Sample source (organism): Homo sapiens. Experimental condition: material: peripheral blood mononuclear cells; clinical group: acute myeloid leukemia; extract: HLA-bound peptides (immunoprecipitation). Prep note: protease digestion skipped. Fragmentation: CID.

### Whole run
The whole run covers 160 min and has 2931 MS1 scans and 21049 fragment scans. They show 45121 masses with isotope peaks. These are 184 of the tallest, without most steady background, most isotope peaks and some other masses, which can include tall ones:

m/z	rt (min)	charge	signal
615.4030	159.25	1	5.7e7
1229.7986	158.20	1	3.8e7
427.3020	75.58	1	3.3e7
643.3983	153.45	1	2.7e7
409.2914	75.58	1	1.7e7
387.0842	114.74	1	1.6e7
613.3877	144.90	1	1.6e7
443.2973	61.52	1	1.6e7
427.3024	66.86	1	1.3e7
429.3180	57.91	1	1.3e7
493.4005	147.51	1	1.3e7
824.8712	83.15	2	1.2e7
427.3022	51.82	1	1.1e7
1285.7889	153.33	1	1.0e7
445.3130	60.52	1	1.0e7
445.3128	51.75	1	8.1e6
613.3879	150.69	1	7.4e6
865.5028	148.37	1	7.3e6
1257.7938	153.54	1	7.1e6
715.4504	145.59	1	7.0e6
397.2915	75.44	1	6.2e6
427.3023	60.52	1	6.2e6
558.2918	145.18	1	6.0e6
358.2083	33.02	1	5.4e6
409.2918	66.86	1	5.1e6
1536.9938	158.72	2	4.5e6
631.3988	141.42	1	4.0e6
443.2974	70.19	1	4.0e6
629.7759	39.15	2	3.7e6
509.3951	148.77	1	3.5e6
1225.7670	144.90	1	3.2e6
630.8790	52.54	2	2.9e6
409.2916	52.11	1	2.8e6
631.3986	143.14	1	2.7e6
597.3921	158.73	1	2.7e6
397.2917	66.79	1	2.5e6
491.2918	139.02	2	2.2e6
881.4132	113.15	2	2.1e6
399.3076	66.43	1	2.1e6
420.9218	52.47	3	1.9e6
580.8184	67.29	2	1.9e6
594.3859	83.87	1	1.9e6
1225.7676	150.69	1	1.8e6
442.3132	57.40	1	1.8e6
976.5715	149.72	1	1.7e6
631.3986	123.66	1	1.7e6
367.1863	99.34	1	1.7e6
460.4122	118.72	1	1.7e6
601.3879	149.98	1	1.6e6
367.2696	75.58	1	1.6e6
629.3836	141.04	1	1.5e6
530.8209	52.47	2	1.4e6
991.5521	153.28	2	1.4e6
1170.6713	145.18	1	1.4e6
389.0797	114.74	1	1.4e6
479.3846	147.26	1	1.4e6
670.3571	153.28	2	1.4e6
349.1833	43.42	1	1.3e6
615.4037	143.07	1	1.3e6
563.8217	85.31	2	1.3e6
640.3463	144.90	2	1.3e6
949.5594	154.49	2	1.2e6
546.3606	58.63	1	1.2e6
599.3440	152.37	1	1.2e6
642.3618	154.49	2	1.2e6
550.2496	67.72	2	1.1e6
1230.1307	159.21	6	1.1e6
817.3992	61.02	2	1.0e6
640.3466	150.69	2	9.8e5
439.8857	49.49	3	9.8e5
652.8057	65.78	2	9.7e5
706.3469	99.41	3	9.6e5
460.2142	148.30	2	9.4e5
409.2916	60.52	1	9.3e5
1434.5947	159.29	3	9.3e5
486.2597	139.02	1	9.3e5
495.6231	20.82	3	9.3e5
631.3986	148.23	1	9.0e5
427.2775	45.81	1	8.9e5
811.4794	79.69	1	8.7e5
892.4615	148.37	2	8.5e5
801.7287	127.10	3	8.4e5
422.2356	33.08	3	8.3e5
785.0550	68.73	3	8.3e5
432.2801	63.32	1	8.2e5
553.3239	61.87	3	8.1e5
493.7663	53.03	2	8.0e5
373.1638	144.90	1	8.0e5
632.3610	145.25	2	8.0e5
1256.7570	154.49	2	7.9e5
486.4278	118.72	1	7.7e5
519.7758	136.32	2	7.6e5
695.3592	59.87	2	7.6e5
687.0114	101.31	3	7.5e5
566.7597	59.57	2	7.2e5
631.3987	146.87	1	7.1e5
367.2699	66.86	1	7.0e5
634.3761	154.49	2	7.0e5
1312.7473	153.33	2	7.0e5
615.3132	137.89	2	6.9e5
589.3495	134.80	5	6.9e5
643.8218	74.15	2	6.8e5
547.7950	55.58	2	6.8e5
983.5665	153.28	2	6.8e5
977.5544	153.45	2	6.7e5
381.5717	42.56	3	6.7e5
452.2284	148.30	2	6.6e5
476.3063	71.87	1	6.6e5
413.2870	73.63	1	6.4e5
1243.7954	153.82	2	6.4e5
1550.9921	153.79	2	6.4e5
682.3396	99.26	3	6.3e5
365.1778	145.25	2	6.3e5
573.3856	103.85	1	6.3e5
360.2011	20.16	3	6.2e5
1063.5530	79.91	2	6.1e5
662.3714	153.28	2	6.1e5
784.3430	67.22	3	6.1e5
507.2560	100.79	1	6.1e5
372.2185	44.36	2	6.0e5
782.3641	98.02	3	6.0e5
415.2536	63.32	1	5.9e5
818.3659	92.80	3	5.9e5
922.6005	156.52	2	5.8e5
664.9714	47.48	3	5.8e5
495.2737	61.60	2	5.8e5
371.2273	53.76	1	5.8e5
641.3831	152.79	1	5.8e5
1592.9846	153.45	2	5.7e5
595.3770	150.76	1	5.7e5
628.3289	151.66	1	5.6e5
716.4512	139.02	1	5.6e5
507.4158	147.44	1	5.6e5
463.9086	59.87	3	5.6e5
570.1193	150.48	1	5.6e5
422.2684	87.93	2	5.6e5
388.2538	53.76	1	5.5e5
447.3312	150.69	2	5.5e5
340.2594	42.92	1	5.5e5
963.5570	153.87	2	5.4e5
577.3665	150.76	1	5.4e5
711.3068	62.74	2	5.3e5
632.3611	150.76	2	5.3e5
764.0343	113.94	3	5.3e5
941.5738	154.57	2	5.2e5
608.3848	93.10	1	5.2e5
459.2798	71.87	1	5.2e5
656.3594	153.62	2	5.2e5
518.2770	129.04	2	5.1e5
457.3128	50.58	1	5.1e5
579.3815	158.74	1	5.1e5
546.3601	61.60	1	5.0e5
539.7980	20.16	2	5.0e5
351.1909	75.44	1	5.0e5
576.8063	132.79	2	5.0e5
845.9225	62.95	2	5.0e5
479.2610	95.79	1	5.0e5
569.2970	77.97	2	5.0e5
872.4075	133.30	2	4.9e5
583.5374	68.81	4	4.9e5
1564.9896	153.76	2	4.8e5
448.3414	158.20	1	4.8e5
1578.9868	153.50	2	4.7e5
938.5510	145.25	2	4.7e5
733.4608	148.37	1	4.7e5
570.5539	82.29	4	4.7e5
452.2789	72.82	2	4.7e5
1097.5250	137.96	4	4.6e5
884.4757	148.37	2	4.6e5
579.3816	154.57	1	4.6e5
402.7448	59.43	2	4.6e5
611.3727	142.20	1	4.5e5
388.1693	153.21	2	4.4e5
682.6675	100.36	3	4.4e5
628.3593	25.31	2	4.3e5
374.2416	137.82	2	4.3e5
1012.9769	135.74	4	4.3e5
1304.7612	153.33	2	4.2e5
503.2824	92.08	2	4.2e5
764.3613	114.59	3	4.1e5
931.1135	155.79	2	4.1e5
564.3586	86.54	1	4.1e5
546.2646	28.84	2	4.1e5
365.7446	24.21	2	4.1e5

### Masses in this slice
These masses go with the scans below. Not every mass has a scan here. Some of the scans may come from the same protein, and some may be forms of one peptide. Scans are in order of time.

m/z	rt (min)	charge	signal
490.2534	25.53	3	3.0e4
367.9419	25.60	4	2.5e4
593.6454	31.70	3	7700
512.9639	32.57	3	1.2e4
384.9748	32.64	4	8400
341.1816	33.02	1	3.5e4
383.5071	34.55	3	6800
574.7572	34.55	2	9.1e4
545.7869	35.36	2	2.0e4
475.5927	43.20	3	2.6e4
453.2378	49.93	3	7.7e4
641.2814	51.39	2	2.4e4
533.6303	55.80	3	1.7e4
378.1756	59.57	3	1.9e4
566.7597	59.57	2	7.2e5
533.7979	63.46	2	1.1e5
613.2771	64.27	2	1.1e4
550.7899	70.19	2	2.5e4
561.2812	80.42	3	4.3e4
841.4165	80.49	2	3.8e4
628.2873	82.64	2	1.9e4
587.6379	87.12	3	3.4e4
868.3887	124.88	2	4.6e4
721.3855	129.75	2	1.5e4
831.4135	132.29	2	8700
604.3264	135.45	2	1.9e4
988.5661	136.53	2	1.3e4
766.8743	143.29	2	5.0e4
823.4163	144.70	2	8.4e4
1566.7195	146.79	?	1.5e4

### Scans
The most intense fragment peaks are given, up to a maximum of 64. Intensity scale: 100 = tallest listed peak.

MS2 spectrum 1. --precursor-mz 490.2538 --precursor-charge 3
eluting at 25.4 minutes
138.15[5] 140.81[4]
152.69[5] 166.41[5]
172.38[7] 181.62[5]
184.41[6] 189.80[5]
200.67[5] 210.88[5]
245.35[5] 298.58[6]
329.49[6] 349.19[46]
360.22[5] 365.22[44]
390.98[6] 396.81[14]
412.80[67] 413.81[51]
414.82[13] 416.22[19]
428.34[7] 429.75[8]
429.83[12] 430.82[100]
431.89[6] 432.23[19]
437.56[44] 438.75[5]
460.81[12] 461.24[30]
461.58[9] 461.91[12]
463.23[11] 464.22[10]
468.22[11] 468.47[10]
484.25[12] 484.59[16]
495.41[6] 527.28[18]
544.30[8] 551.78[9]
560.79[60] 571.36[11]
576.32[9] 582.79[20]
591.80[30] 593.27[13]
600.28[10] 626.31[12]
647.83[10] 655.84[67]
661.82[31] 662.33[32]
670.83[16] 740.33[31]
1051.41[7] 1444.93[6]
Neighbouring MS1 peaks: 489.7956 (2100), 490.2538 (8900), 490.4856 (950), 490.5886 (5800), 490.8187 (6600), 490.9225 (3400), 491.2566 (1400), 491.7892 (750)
Best hit: SAKEKGKFEDMAK
Est. probability: 0.99
Fragment assignments: 349.19 -> y3, 365.22 -> b7²⁺, 416.22 -> b4, 429.75 -> b8-H2O²⁺, 437.56 -> y11³⁺, 438.75 -> b8²⁺, 461.24 -> y12³⁺, 463.23 -> y8²⁺, 464.22 -> y4, 484.25 -> precursor-H2O³⁺, 484.59 -> precursor-NH3³⁺, 527.28 -> y9²⁺, 544.30 -> b5, 551.78 -> b10-H2O²⁺, 560.79 -> b10²⁺, 582.79 -> y10-H2O²⁺, 591.80 -> y10²⁺, 593.27 -> y5, 626.31 -> b11²⁺, 655.84 -> y11²⁺, 661.82 -> b12²⁺, 662.33 -> b12²⁺ 13C, 740.33 -> y6

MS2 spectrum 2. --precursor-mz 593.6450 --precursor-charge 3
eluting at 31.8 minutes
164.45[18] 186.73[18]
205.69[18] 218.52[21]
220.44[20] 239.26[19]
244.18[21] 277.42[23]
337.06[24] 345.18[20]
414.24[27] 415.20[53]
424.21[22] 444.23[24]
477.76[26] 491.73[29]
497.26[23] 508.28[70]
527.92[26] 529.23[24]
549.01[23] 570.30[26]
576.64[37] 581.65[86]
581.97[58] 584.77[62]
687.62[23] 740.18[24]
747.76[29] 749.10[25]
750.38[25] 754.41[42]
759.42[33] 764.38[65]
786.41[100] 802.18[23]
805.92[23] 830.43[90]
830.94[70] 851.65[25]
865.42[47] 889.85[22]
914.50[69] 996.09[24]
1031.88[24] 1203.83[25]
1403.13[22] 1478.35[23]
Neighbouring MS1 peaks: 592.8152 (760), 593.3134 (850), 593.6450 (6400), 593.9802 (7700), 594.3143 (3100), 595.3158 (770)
Best hit: GLSRVGTDKTGVKSEGST
Est. probability: 0.90
Fragment assignments: 345.18 -> y7-H2O²⁺, 414.24 -> b4, 424.21 -> y9-H2O²⁺, 497.26 -> y10²⁺, 508.28 -> b10²⁺, 764.38 -> y8, 786.41 -> b8, 830.43 -> b17²⁺, 865.42 -> y9, 914.50 -> b9

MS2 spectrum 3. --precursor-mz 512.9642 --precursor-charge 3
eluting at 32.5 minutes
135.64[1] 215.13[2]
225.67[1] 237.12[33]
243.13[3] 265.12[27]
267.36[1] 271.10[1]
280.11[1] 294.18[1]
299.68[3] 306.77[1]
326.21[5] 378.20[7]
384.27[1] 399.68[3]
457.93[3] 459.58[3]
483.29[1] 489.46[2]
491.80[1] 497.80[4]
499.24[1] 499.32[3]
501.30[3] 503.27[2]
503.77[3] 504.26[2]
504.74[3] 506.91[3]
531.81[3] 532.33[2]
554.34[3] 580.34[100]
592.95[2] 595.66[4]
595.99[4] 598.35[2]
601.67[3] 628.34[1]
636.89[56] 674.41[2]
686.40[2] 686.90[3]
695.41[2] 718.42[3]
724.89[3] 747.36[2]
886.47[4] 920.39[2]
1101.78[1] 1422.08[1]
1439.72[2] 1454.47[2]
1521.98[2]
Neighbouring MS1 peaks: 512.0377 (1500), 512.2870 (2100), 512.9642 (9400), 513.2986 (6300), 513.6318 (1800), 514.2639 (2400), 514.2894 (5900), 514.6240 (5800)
Best hit: TYIPPKGETKKKF
Est. probability: 0.99
Fragment assignments: 237.12 -> a2, 265.12 -> b2, 294.18 -> y2, 326.21 -> y5²⁺, 378.20 -> b3, 483.29 -> y8²⁺, 580.34 -> y10²⁺, 636.89 -> y11²⁺, 686.40 -> b12²⁺, 718.42 -> y12²⁺, 886.47 -> b8

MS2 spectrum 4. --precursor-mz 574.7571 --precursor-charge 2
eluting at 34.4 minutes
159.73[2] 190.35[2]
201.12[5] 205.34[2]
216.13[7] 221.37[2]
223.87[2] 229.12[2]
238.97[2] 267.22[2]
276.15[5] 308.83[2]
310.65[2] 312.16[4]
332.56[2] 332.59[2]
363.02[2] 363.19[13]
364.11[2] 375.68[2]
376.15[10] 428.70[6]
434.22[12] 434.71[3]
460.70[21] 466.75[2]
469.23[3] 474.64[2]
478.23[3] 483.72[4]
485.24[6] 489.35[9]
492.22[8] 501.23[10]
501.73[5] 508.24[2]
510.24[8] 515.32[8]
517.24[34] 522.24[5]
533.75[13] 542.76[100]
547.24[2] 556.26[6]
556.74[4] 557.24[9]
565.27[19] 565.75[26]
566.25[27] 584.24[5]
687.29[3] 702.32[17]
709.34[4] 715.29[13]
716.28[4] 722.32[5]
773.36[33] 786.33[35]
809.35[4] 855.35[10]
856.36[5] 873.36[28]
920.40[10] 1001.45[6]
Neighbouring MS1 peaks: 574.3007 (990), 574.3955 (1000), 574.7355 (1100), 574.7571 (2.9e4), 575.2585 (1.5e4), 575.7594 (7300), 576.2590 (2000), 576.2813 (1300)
Best hit: DLM[Oxidation]AHMASKE
Est. probability: 0.99
Fragment assignments: 229.12 -> b2, 276.15 -> y2, 312.16 -> b3-CH4SO, 363.19 -> y3, 376.15 -> b3, 428.70 -> y8-CH4SO²⁺, 434.22 -> y4, 460.70 -> y8²⁺, 485.24 -> y9-CH4SO²⁺, 492.22 -> b9-H2O²⁺, 501.23 -> b9²⁺, 508.24 -> y9-H2O²⁺, 517.24 -> y9²⁺, 542.76 -> precursor-CH4SO²⁺, 565.27 -> y5, 565.75 -> precursor-H2O²⁺, 566.25 -> precursor-NH3²⁺, 584.24 -> b5, 687.29 -> a6, 702.32 -> y6, 715.29 -> b6, 773.36 -> y7, 786.33 -> b7, 809.35 -> b8-CH4SO, 855.35 -> b8-H2O, 873.36 -> b8, 920.40 -> y8, 1001.45 -> b9

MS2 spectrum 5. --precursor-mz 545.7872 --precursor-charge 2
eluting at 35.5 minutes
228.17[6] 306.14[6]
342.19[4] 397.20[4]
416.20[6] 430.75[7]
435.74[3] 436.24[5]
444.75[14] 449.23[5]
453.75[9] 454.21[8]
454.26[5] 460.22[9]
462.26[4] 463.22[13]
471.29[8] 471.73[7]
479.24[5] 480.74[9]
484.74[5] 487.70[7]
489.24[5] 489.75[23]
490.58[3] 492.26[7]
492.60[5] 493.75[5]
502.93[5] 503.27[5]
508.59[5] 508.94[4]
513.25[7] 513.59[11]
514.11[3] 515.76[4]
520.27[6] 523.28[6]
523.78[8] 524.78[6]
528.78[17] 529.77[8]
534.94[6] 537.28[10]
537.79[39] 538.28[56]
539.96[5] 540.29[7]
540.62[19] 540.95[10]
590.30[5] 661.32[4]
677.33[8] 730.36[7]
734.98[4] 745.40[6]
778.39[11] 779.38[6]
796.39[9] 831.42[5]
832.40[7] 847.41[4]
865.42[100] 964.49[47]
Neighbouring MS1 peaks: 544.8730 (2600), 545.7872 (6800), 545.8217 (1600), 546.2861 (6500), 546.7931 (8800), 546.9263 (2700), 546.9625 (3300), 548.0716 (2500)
Best hit: no peptide assigned

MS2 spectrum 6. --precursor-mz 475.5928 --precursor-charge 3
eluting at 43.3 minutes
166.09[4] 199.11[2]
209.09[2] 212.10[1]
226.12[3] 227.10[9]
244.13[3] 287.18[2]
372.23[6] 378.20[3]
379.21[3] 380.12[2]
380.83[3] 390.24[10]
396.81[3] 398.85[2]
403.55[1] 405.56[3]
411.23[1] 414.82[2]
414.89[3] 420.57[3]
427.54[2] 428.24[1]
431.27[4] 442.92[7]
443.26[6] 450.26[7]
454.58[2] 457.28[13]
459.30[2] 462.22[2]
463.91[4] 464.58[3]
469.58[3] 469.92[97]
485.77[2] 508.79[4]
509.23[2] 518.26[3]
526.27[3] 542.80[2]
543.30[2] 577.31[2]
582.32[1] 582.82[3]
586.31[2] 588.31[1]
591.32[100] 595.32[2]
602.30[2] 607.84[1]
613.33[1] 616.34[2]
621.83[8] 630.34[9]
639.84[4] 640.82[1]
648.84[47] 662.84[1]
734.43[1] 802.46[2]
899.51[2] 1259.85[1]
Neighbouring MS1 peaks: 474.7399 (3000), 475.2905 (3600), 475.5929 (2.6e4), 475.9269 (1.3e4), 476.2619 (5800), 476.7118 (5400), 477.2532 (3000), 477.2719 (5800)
Best hit: KDPNAPKRPPSAF
Est. probability: 0.99
Fragment assignments: 166.09 -> y1, 212.10 -> int. PN, 226.12 -> b2-H2O, 227.10 -> b2-NH3, 244.13 -> b2, 411.23 -> int. NAPK, 450.26 -> y8²⁺, 469.58 -> precursor-H2O³⁺, 469.92 -> precursor-NH3³⁺, 509.23 -> b5-NH3, 518.26 -> y5, 526.27 -> b5, 542.80 -> y10²⁺, 582.32 -> y11-H2O²⁺, 582.82 -> y11-NH3²⁺, 586.31 -> b11-NH3²⁺, 591.32 -> y11²⁺, 621.83 -> b12-NH3²⁺, 630.34 -> b12²⁺, 639.84 -> y12-H2O²⁺, 648.84 -> y12²⁺, 802.46 -> y7, 899.51 -> y8

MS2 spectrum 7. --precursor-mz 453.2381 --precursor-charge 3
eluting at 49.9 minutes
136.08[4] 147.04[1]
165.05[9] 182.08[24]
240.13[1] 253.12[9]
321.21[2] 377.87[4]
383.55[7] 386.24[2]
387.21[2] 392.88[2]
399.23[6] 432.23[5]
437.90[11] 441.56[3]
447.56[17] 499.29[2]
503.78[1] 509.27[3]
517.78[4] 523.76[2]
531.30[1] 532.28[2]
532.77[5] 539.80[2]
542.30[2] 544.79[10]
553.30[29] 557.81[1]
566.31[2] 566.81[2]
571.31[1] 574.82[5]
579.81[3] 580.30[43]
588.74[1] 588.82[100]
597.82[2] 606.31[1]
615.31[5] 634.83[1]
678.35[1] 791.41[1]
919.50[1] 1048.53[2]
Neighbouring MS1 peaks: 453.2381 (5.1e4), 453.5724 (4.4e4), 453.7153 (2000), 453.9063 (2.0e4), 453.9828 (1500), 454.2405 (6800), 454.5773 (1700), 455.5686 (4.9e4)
Best hit: KEKYEKDIAAY
Est. probability: 0.99
Fragment assignments: 136.08 -> imm(Y), 182.08 -> y1, 240.13 -> b2-H2O, 253.12 -> y2, 386.24 -> b3, 447.56 -> precursor-NH3³⁺, 509.27 -> b8-NH3²⁺, 517.78 -> b8²⁺, 531.30 -> b4-H2O, 532.28 -> b4-NH3, 544.79 -> b9-NH3²⁺, 553.30 -> b9²⁺, 579.81 -> b10-H2O²⁺, 580.30 -> b10-NH3²⁺, 588.82 -> b10²⁺, 606.31 -> y10-H2O²⁺, 615.31 -> y10²⁺, 678.35 -> b5

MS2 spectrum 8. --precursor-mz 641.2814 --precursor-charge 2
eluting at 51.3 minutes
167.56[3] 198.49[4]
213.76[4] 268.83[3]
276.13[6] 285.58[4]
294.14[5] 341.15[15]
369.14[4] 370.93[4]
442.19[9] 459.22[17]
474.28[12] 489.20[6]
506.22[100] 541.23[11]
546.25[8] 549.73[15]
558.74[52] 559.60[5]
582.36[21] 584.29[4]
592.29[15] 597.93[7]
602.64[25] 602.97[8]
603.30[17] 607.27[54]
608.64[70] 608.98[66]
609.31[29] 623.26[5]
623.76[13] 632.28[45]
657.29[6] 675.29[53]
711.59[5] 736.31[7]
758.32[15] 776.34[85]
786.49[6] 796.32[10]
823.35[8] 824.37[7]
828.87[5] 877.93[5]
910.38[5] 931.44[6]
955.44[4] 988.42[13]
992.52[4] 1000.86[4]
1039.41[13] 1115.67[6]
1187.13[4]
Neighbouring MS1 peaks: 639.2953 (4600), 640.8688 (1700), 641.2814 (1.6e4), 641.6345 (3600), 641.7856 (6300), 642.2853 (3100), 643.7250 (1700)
Best hit: NKESSETPDQF
Est. probability: 0.99
Fragment assignments: 276.13 -> y2-H2O, 294.14 -> y2, 341.15 -> int. PDQ, 442.19 -> b4-NH3, 459.22 -> b4, 489.20 -> y4-NH3, 506.22 -> y4, 546.25 -> b5, 549.73 -> b10-H2O²⁺, 558.74 -> b10²⁺, 607.27 -> y5, 632.28 -> precursor-H2O²⁺, 657.29 -> b6-H2O, 675.29 -> b6, 736.31 -> y6, 758.32 -> b7-H2O, 776.34 -> b7, 823.35 -> y7, 910.38 -> y8, 988.42 -> b9, 1039.41 -> y9

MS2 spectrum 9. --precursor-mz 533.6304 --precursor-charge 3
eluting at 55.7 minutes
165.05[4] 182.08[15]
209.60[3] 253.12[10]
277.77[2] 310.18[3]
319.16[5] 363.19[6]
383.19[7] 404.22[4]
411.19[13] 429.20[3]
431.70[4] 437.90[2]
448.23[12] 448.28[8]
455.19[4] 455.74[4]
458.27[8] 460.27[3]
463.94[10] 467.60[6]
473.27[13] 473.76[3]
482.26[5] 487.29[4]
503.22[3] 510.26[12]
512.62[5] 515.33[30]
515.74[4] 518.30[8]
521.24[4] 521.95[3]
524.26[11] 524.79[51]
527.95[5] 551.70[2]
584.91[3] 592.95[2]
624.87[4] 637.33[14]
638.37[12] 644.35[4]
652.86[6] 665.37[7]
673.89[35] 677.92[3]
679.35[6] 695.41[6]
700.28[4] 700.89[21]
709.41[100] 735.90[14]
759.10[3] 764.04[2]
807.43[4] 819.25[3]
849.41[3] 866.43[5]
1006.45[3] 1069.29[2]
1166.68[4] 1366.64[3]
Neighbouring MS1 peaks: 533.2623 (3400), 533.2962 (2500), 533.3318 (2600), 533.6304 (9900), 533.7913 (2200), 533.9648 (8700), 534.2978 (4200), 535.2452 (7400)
Against scan 7, the neutral mass is about 241.18 Da heavier. Recurring here: scan 7's y2. Shifted by that mass, divided by the ion's charge: that scan's b8²⁺ to 638.37 (b10²⁺ here), b9²⁺ to 673.89 (b11²⁺ here), b10²⁺ to 709.41 (b12²⁺ here), y10²⁺ to 735.90 (y12²⁺ here).
Best hit: KLKEKYEKDIAAY
Est. probability: 0.99
Fragment assignments: 253.12 -> y2, 460.27 -> b7²⁺, 527.95 -> precursor-NH3³⁺, 638.37 -> b10²⁺, 665.37 -> b11-NH3²⁺, 673.89 -> b11²⁺, 679.35 -> y11²⁺, 700.89 -> b12-NH3²⁺, 709.41 -> b12²⁺, 735.90 -> y12²⁺

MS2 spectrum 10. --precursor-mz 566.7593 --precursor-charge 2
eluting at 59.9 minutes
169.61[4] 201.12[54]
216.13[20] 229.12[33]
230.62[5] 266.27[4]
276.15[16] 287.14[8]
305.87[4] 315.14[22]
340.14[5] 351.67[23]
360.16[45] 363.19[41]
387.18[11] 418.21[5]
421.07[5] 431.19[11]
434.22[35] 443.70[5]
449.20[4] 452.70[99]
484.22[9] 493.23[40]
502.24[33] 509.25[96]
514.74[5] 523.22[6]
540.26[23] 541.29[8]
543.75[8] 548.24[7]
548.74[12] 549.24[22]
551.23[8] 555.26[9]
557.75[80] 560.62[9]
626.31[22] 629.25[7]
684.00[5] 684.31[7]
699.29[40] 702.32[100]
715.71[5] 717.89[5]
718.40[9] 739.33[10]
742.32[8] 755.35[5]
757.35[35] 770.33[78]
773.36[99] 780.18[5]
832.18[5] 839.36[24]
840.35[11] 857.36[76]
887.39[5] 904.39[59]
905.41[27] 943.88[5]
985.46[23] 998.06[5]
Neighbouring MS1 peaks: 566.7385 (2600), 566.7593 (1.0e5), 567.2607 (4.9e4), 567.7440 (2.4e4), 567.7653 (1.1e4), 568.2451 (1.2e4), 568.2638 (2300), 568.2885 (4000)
Relative to scan 4, the neutral mass is about 16.00 Da lighter. Shared peaks include scan 4's b2, y2, y3, y4, y6 and y7. Shifted by that mass: scan 4's b3 to 360.16, b6 to 699.29, b7 to 770.33, b8 to 857.36, b9 to 985.46.
Best hit: DLMAHMASKE
Est. probability: 0.99
Fragment assignments: 229.12 -> b2, 276.15 -> y2, 340.14 -> int. MAH, 351.67 -> y6²⁺, 360.16 -> b3, 363.19 -> y3, 387.18 -> y7²⁺, 418.21 -> int. MASK, 431.19 -> b4, 434.22 -> y4, 443.70 -> y8-H2O²⁺, 452.70 -> y8²⁺, 484.22 -> b9-H2O²⁺, 493.23 -> b9²⁺, 509.25 -> y9²⁺, 548.24 -> y5-NH3, 557.75 -> precursor-H2O²⁺, 684.31 -> y6-H2O, 699.29 -> b6, 702.32 -> y6, 755.35 -> y7-H2O, 770.33 -> b7, 773.36 -> y7, 839.36 -> b8-H2O, 857.36 -> b8, 904.39 -> y8, 985.46 -> b9

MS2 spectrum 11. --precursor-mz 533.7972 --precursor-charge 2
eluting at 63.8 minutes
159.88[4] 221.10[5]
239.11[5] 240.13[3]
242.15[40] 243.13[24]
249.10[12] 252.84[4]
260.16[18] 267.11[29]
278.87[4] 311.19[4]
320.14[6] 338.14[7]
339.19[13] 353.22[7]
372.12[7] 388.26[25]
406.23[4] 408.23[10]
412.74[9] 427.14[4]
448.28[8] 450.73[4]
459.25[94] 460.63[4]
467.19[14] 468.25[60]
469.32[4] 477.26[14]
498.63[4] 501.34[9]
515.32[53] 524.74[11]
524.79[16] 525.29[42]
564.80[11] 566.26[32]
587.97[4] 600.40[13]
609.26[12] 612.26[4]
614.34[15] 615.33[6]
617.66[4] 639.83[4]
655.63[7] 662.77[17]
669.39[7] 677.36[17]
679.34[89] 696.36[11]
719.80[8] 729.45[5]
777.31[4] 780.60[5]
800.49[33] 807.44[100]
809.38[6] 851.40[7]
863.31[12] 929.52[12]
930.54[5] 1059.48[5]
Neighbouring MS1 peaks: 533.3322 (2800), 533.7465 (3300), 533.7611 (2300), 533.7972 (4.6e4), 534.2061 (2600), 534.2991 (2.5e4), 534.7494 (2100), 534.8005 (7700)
Best hit: HEAEVLKQL
Est. probability: 0.99
Fragment assignments: 239.11 -> a2, 242.15 -> y2-H2O, 243.13 -> y2-NH3, 249.10 -> b2-H2O, 260.16 -> y2, 267.11 -> b2, 320.14 -> b3-H2O, 338.14 -> b3, 388.26 -> y3, 459.25 -> b8-H2O²⁺, 467.19 -> b4, 468.25 -> b8²⁺, 501.34 -> y4, 524.79 -> precursor-H2O²⁺, 525.29 -> precursor-NH3²⁺, 566.26 -> b5, 600.40 -> y5, 679.34 -> b6, 729.45 -> y6, 800.49 -> y7, 807.44 -> b7, 929.52 -> y8

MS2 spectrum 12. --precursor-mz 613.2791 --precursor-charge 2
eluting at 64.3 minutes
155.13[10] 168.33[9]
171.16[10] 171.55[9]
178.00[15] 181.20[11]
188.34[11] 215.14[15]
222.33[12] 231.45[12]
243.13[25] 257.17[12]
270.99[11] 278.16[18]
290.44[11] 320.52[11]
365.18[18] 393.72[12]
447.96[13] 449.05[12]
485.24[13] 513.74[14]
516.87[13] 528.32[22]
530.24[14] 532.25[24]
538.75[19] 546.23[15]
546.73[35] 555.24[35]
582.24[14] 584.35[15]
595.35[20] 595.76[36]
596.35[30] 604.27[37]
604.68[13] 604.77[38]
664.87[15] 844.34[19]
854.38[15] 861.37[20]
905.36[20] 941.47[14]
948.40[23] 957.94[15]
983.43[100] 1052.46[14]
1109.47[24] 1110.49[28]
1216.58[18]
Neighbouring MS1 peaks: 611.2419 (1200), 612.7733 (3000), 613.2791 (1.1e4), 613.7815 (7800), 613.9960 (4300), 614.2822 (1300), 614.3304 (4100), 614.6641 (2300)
Best hit: IEENNNFSKM
Est. probability: 0.90
Not ruled out: LEENNNFSKM (0.05)
I/L variants: identical fragment masses.
Fragment assignments, assuming the first: 215.14 -> a2, 243.13 -> b2, 278.16 -> y2, 365.18 -> y3, 530.24 -> b9-NH3²⁺, 538.75 -> b9²⁺, 604.27 -> precursor-H2O²⁺, 604.77 -> precursor-NH3²⁺, 844.34 -> b7-NH3, 854.38 -> y7, 861.37 -> b7, 948.40 -> b8, 983.43 -> y8

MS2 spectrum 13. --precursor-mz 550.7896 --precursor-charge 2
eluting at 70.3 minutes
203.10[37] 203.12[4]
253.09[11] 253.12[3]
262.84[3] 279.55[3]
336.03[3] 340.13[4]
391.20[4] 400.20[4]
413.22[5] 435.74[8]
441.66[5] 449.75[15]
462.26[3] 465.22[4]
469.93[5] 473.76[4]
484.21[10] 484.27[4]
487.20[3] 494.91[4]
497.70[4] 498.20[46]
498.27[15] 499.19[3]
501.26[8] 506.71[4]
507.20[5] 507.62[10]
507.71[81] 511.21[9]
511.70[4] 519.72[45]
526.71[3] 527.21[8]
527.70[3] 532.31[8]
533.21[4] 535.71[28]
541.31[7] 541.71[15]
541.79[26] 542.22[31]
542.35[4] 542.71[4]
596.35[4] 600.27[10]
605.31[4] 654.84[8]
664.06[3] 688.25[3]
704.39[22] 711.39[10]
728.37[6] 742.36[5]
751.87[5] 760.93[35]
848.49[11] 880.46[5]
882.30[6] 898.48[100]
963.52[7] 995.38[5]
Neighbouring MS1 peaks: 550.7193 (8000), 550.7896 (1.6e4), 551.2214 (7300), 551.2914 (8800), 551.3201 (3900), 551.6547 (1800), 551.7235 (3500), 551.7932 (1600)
Best hit: HDSFLKAVPS
Est. probability: 0.99
Fragment assignments: 203.10 -> y2, 253.09 -> b2, 340.13 -> b3, 391.20 -> b7-H2O²⁺, 400.20 -> b7²⁺, 449.75 -> b8²⁺, 484.27 -> y5-NH3, 487.20 -> b4, 498.27 -> b9²⁺, 541.79 -> precursor-H2O²⁺, 600.27 -> b5, 728.37 -> b6, 848.49 -> y8, 880.46 -> b8-H2O, 898.48 -> b8, 963.52 -> y9

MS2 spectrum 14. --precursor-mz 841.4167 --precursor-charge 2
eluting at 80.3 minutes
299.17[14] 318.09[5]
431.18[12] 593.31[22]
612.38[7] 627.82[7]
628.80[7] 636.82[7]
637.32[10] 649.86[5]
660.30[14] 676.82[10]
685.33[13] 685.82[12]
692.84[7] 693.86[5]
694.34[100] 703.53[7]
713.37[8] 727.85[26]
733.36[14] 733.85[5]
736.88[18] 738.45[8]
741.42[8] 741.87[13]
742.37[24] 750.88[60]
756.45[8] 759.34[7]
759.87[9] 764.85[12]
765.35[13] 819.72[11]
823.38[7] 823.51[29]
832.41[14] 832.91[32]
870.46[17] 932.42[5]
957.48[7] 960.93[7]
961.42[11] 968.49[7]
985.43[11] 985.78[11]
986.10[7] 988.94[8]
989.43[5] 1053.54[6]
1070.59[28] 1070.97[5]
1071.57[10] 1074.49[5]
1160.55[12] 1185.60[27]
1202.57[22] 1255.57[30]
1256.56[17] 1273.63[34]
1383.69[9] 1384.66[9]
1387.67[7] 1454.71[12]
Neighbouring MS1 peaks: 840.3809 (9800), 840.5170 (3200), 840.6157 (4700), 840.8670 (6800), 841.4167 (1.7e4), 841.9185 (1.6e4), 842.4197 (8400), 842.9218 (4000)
Best hit: NLAKGKEESLDSDLY
Est. probability: 0.99
Fragment assignments: 299.17 -> b3, 318.09 -> int. DSD, 431.18 -> int. LDSD, 593.31 -> b11²⁺, 612.38 -> b6, 627.82 -> b12-H2O²⁺, 636.82 -> b12²⁺, 637.32 -> b12²⁺ 13C, 685.33 -> b13-H2O²⁺, 685.82 -> b13-NH3²⁺, 694.34 -> b13²⁺, 727.85 -> y13²⁺, 741.42 -> b7, 741.87 -> b14-H2O²⁺, 742.37 -> b14-NH3²⁺, 750.88 -> b14²⁺, 832.41 -> precursor-H2O²⁺, 832.91 -> precursor-NH3²⁺, 870.46 -> b8, 1053.54 -> b10-NH3, 1070.59 -> b10, 1185.60 -> b11, 1255.57 -> y11, 1383.69 -> y12, 1387.67 -> b13, 1454.71 -> y13

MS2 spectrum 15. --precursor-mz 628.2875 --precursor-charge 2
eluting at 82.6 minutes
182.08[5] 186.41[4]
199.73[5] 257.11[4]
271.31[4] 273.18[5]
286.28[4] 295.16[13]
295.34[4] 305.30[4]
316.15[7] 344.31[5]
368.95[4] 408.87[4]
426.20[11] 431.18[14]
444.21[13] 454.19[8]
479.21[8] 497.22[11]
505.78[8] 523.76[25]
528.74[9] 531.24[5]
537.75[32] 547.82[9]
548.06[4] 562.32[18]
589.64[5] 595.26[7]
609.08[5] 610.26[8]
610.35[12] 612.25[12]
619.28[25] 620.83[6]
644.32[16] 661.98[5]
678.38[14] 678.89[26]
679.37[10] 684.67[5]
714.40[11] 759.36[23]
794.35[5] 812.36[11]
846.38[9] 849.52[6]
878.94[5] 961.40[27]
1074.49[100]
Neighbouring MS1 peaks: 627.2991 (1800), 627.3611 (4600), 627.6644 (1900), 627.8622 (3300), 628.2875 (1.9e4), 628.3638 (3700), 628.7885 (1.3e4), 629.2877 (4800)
Relative to scan 14, this peptide measures about 426.26 Da lighter. Moved by the same mass, divided by the ion's charge: that scan's b8 to 444.21 (b4 here), b10 to 644.32 (b6 here), b11 to 759.36 (b7 here), b13 to 961.40 (b9 here), b14²⁺ to 537.75 (b10²⁺ here).
Best hit: GKEESLDSDLY
Est. probability: 0.99
Fragment assignments: 182.08 -> y1, 257.11 -> b5-H2O²⁺, 295.16 -> y2, 316.15 -> int. SLD, 426.20 -> b4-H2O, 431.18 -> int. LDSD, 444.21 -> b4, 479.21 -> y4-H2O, 497.22 -> y4, 528.74 -> b10-H2O²⁺, 531.24 -> b5, 537.75 -> b10²⁺, 612.25 -> y5, 619.28 -> precursor-H2O²⁺, 644.32 -> b6, 759.36 -> b7, 794.35 -> y7-H2O, 812.36 -> y7, 846.38 -> b8, 961.40 -> b9, 1074.49 -> b10

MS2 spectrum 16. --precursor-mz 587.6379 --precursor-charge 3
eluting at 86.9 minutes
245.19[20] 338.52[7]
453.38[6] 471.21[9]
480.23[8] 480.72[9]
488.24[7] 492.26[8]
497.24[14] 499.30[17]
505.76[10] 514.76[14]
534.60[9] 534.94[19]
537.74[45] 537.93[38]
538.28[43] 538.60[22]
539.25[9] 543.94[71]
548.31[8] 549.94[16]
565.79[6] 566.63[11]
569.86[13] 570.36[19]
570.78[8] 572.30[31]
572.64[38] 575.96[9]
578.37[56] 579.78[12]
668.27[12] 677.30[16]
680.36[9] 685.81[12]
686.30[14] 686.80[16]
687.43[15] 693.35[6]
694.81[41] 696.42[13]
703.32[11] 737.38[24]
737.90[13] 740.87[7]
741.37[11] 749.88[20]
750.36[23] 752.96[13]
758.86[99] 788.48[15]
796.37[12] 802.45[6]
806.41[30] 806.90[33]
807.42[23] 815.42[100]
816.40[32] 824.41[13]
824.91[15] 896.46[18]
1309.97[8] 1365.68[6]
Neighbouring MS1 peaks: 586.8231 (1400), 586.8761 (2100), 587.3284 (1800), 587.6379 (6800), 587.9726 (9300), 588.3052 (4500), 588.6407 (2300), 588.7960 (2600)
Best hit: MGVNHEKYDNSLKII
Est. probability: 0.99
Fragment assignments: 245.19 -> y2, 471.21 -> b8-H2O²⁺, 480.23 -> b8²⁺, 480.72 -> b8²⁺ 13C, 537.74 -> b9²⁺, 539.25 -> b5, 668.27 -> b6, 680.36 -> y11²⁺, 685.81 -> b12-H2O²⁺, 686.30 -> b12-NH3²⁺, 686.80 -> b12-NH3²⁺ 13C, 687.43 -> y6, 694.81 -> b12²⁺, 737.38 -> y12²⁺, 750.36 -> b13-NH3²⁺, 758.86 -> b13²⁺, 796.37 -> b7, 806.41 -> b14-H2O²⁺, 806.90 -> b14-NH3²⁺, 815.42 -> b14²⁺

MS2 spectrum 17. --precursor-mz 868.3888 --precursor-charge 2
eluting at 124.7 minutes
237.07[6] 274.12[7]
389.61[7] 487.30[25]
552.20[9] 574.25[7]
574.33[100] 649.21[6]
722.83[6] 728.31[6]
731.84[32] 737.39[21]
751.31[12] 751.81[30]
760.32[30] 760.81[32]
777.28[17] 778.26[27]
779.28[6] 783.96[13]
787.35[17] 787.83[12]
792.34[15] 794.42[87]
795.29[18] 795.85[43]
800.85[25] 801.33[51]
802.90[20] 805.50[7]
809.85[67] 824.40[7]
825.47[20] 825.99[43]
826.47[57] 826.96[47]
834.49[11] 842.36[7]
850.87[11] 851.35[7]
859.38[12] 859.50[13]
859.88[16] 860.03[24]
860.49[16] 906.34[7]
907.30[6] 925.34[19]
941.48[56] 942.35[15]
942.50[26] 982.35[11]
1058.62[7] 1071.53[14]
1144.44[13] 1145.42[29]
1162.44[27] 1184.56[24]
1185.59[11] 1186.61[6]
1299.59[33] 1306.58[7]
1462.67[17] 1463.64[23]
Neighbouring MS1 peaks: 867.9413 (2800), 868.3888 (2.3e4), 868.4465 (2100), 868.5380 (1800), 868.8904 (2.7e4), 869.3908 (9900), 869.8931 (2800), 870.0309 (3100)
Best hit: SWYDNEFGYSNRVV
Est. probability: 0.99
Fragment assignments: 274.12 -> b2, 487.30 -> y4, 552.20 -> b4, 574.33 -> y5, 722.83 -> y12-H2O²⁺, 731.84 -> y12²⁺, 737.39 -> y6, 751.31 -> b12-H2O²⁺, 751.81 -> b12-NH3²⁺, 760.32 -> b12²⁺, 777.28 -> b6-H2O, 778.26 -> b6-NH3, 794.42 -> y7, 795.29 -> b6, 800.85 -> b13-H2O²⁺, 801.33 -> b13-NH3²⁺, 809.85 -> b13²⁺, 859.38 -> precursor-H2O²⁺, 859.88 -> precursor-NH3²⁺, 925.34 -> b7-NH3, 941.48 -> y8, 942.35 -> b7, 982.35 -> b8-NH3, 1144.44 -> b9-H2O, 1145.42 -> b9-NH3, 1162.44 -> b9, 1184.56 -> y10, 1299.59 -> y11, 1462.67 -> y12

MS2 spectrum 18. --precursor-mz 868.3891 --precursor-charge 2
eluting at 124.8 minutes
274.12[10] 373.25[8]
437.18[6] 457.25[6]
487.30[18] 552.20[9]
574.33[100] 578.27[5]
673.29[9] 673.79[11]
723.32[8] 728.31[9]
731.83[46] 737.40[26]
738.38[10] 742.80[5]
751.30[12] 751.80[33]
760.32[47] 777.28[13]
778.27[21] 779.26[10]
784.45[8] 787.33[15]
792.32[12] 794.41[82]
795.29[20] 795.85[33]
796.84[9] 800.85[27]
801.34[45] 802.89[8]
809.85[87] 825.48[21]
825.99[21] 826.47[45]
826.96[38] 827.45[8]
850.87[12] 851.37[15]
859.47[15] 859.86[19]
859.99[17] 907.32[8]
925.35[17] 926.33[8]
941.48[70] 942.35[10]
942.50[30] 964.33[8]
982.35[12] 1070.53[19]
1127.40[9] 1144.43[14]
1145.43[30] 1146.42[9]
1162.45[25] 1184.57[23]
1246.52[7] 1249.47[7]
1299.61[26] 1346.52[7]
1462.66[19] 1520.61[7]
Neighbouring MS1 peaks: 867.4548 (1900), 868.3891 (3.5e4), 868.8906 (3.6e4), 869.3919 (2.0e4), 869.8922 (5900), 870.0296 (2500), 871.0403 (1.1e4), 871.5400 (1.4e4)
Same precursor as scan 17 and at about the same time. Recurring here: that scan's y5, y6, y7, y8, y10, y11, y12 and y12²⁺.
Best hit: SWYDNEFGYSNRVV
Est. probability: 0.99
Fragment assignments: 274.12 -> b2, 373.25 -> y3, 437.18 -> b3, 457.25 -> int. SNRV, 487.30 -> y4, 552.20 -> b4, 574.33 -> y5, 723.32 -> y12-NH3²⁺, 731.83 -> y12²⁺, 737.40 -> y6, 751.30 -> b12-H2O²⁺, 751.80 -> b12-NH3²⁺, 760.32 -> b12²⁺, 777.28 -> b6-H2O, 778.27 -> b6-NH3, 794.41 -> y7, 795.29 -> b6, 800.85 -> b13-H2O²⁺, 801.34 -> b13-NH3²⁺, 809.85 -> b13²⁺, 925.35 -> b7-NH3, 941.48 -> y8, 942.35 -> b7, 982.35 -> b8-NH3, 1070.53 -> y9, 1144.43 -> b9-H2O, 1145.43 -> b9-NH3, 1162.45 -> b9, 1184.57 -> y10, 1249.47 -> b10, 1299.61 -> y11, 1462.66 -> y12

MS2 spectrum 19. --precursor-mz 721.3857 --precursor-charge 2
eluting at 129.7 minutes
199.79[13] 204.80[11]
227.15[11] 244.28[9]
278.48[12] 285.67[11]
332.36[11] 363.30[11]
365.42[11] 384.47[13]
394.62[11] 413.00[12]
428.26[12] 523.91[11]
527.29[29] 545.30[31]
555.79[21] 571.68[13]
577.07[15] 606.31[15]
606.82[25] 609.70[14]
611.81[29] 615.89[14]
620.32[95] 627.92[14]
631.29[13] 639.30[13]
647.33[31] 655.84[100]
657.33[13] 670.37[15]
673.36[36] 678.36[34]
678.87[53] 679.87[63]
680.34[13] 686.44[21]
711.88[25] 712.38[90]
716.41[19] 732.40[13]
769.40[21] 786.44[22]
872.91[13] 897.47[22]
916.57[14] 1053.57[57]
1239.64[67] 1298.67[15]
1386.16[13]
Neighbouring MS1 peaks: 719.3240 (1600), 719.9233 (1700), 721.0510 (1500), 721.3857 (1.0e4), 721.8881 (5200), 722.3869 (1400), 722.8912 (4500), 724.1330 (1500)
Best hit: ANIEEVLQRGEAL
Est. probability: 0.99
Fragment assignments: 527.29 -> b9²⁺, 545.30 -> y5, 555.79 -> b10²⁺, 611.81 -> b11-NH3²⁺, 620.32 -> b11²⁺, 639.30 -> b6-NH3, 647.33 -> b12-NH3²⁺, 655.84 -> b12²⁺, 673.36 -> y6, 712.38 -> precursor-H2O²⁺, 769.40 -> b7, 786.44 -> y7, 897.47 -> b8, 1053.57 -> b9, 1239.64 -> b11

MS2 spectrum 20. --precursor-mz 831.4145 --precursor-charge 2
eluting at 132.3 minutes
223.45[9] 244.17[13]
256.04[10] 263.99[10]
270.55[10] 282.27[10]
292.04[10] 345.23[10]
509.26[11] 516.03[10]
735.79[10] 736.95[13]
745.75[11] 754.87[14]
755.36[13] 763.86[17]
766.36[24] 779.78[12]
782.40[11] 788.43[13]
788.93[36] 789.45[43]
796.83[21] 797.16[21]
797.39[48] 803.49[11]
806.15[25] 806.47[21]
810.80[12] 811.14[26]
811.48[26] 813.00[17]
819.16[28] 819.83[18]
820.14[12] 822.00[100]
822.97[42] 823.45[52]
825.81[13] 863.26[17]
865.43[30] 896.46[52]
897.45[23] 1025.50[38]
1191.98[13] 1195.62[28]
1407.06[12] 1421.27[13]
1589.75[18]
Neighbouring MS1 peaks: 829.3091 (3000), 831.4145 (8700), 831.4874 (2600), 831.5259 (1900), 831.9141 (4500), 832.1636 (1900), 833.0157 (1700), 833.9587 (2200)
Best hit: IHDNFGIVEGLM[Oxidation]TTV
Est. probability: 0.90
Fragment assignments: 763.86 -> b14-H2O²⁺, 766.36 -> y7, 797.39 -> b7, 865.43 -> y8, 896.46 -> b8, 1025.50 -> b9, 1195.62 -> b11

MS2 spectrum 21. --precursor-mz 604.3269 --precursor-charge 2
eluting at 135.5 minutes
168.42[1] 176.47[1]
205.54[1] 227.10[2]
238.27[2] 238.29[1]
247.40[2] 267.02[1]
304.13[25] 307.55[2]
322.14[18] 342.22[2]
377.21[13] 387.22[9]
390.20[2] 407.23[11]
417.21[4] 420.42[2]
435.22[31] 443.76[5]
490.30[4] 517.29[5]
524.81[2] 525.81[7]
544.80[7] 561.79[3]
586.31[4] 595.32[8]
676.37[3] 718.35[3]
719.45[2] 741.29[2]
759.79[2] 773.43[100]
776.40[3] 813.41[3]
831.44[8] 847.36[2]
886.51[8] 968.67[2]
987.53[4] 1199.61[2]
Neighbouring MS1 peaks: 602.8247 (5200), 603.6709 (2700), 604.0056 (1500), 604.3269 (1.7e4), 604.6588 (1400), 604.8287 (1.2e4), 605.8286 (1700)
Best hit: SSFLPWIRTT
Est. probability: 0.99
Fragment assignments: 304.13 -> b3-H2O, 322.14 -> b3, 377.21 -> y3, 387.22 -> y6²⁺, 407.23 -> a4, 417.21 -> b4-H2O, 435.22 -> b4, 443.76 -> y7²⁺, 490.30 -> y4, 517.29 -> y8²⁺, 544.80 -> b9²⁺, 595.32 -> precursor-H2O²⁺, 676.37 -> y5, 718.35 -> b6, 773.43 -> y6, 813.41 -> b7-H2O, 831.44 -> b7, 886.51 -> y7, 987.53 -> b8

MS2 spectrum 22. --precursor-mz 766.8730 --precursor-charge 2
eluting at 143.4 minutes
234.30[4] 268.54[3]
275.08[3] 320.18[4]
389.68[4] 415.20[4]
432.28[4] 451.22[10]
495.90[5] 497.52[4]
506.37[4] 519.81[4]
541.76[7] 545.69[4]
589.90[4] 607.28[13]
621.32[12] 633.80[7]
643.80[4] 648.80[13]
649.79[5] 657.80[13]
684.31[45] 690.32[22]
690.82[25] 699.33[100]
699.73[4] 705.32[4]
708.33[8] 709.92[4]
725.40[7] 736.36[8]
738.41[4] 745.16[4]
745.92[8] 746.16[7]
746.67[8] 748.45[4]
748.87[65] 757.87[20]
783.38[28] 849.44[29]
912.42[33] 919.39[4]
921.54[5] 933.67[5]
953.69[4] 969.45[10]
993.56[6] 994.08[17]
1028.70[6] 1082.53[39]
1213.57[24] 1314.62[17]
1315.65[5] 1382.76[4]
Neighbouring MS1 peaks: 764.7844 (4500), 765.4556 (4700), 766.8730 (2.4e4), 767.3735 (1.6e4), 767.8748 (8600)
Best hit: HDNFGIVEGLMTTV
Est. probability: 0.99
Fragment assignments: 320.18 -> y3, 451.22 -> y4, 541.76 -> b10²⁺, 607.28 -> b11²⁺, 621.32 -> y6, 648.80 -> b12-H2O²⁺, 657.80 -> b12²⁺, 684.31 -> b6, 699.33 -> b13-H2O²⁺, 708.33 -> b13²⁺, 757.87 -> precursor-H2O²⁺, 783.38 -> b7, 849.44 -> y8, 912.42 -> b8, 969.45 -> b9, 1082.53 -> b10, 1213.57 -> b11, 1314.62 -> b12

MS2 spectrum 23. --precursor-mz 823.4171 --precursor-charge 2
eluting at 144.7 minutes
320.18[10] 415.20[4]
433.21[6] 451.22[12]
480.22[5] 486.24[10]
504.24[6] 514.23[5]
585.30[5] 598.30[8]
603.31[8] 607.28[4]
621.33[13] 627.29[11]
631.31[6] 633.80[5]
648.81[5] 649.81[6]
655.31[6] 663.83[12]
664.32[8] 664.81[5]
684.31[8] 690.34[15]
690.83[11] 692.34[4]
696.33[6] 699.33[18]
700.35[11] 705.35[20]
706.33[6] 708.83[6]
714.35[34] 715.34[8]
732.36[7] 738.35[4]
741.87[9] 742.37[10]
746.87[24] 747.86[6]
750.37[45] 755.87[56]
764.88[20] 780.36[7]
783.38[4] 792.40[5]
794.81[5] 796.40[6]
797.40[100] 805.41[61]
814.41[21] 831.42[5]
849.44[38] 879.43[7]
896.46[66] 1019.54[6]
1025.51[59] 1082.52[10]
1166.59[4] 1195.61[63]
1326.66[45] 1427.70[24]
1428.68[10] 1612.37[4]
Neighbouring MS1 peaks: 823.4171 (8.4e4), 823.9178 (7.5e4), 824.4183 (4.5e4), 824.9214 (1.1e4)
Relative to scan 20, the neutral mass is about 15.99 Da lighter. The peaks in common include that scan's b7, b8, b9 and b11. Moved by the same mass: that scan's y7 to 750.37, y8 to 849.44.
Best hit: IHDNFGIVEGLMTTV
Est. probability: 0.99
Fragment assignments: 320.18 -> y3, 433.21 -> y4-H2O, 451.22 -> y4, 480.22 -> b4, 504.24 -> b9-H2O²⁺, 603.31 -> y6-H2O, 621.33 -> y6, 627.29 -> b5, 655.31 -> b12-NH3²⁺, 663.83 -> b12²⁺, 684.31 -> b6, 705.35 -> b13-H2O²⁺, 714.35 -> b13²⁺, 732.36 -> y7-H2O, 750.37 -> y7, 755.87 -> b14-H2O²⁺, 764.88 -> b14²⁺, 780.36 -> b7-NH3, 797.40 -> b7, 814.41 -> precursor-H2O²⁺, 831.42 -> y8-H2O, 849.44 -> y8, 879.43 -> b8-NH3, 896.46 -> b8, 1019.54 -> y10, 1025.51 -> b9, 1082.52 -> b10, 1195.61 -> b11, 1326.66 -> b12, 1427.70 -> b13

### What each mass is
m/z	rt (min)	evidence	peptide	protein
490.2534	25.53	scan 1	SAKEKGKFEDMAK	HMGB1 (or a close relative)
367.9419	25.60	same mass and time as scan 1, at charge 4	SAKEKGKFEDMAK	HMGB1 (or a close relative)
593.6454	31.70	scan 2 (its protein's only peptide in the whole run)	GLSRVGTDKTGVKSEGST	DOK1 (rests on one peptide)
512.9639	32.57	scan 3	TYIPPKGETKKKF	HMGB1 (or a close relative)
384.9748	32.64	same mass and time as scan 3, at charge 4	TYIPPKGETKKKF	HMGB1 (or a close relative)
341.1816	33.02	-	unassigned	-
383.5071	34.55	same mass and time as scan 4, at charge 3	DLM[Oxidation]AHMASKE	GAPDH
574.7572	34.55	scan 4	DLM[Oxidation]AHMASKE	GAPDH
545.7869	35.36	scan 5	unassigned	-
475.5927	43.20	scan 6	KDPNAPKRPPSAF	HMGB1 (or a close relative)
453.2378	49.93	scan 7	KEKYEKDIAAY	HMGB1 (or a close relative)
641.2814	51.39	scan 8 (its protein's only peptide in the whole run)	NKESSETPDQF	CD44 (rests on one peptide)
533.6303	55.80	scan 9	KLKEKYEKDIAAY	HMGB1 (or a close relative)
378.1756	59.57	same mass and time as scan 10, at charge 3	DLMAHMASKE	GAPDH
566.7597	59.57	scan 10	DLMAHMASKE	GAPDH
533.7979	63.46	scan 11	HEAEVLKQL	STMN1
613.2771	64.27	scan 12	IEENNNFSKM	STMN1 (or a close relative)
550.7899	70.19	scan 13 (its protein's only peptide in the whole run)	HDSFLKAVPS	S100A11 (rests on one peptide)
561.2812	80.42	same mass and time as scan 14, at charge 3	NLAKGKEESLDSDLY	PPBP
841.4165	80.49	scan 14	NLAKGKEESLDSDLY	PPBP
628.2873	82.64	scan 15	GKEESLDSDLY	PPBP
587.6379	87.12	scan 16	MGVNHEKYDNSLKII	GAPDH
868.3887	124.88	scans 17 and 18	SWYDNEFGYSNRVV	GAPDH
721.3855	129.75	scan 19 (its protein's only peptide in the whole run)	ANIEEVLQRGEAL	SEC22B (rests on one peptide)
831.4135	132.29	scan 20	IHDNFGIVEGLM[Oxidation]TTV	GAPDH
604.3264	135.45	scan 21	SSFLPWIRTT	CTSG
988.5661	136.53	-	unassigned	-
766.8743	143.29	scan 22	HDNFGIVEGLMTTV	GAPDH
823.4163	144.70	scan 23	IHDNFGIVEGLMTTV	GAPDH
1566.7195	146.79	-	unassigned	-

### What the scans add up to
- Scans 1, 3, 6, 7 and 9: 5 peptides of High mobility group protein B1 (HMGB1, P09429). These scans cover residues 53-65, 77-102 and 150-162 of its 215 residues. Each could also come from a close relative.
- Scans 4, 10, 16, 17, 18, 20, 22 and 23: 5 peptides of Glyceraldehyde-3-phosphate dehydrogenase (GAPDH, P04406). These scans cover residues 133-147, 164-178 and 312-335 of its 335 residues.
- Scans 11 and 12: 2 peptides of Stathmin (STMN1, P16949). These scans cover residues 64-72 and 87-96 of its 149 residues. 1 of the peptides could also come from a close relative.
- Scans 14 and 15: 2 peptides of Platelet basic protein (PPBP, P02775). These scans cover residues 44-58 of its 128 residues.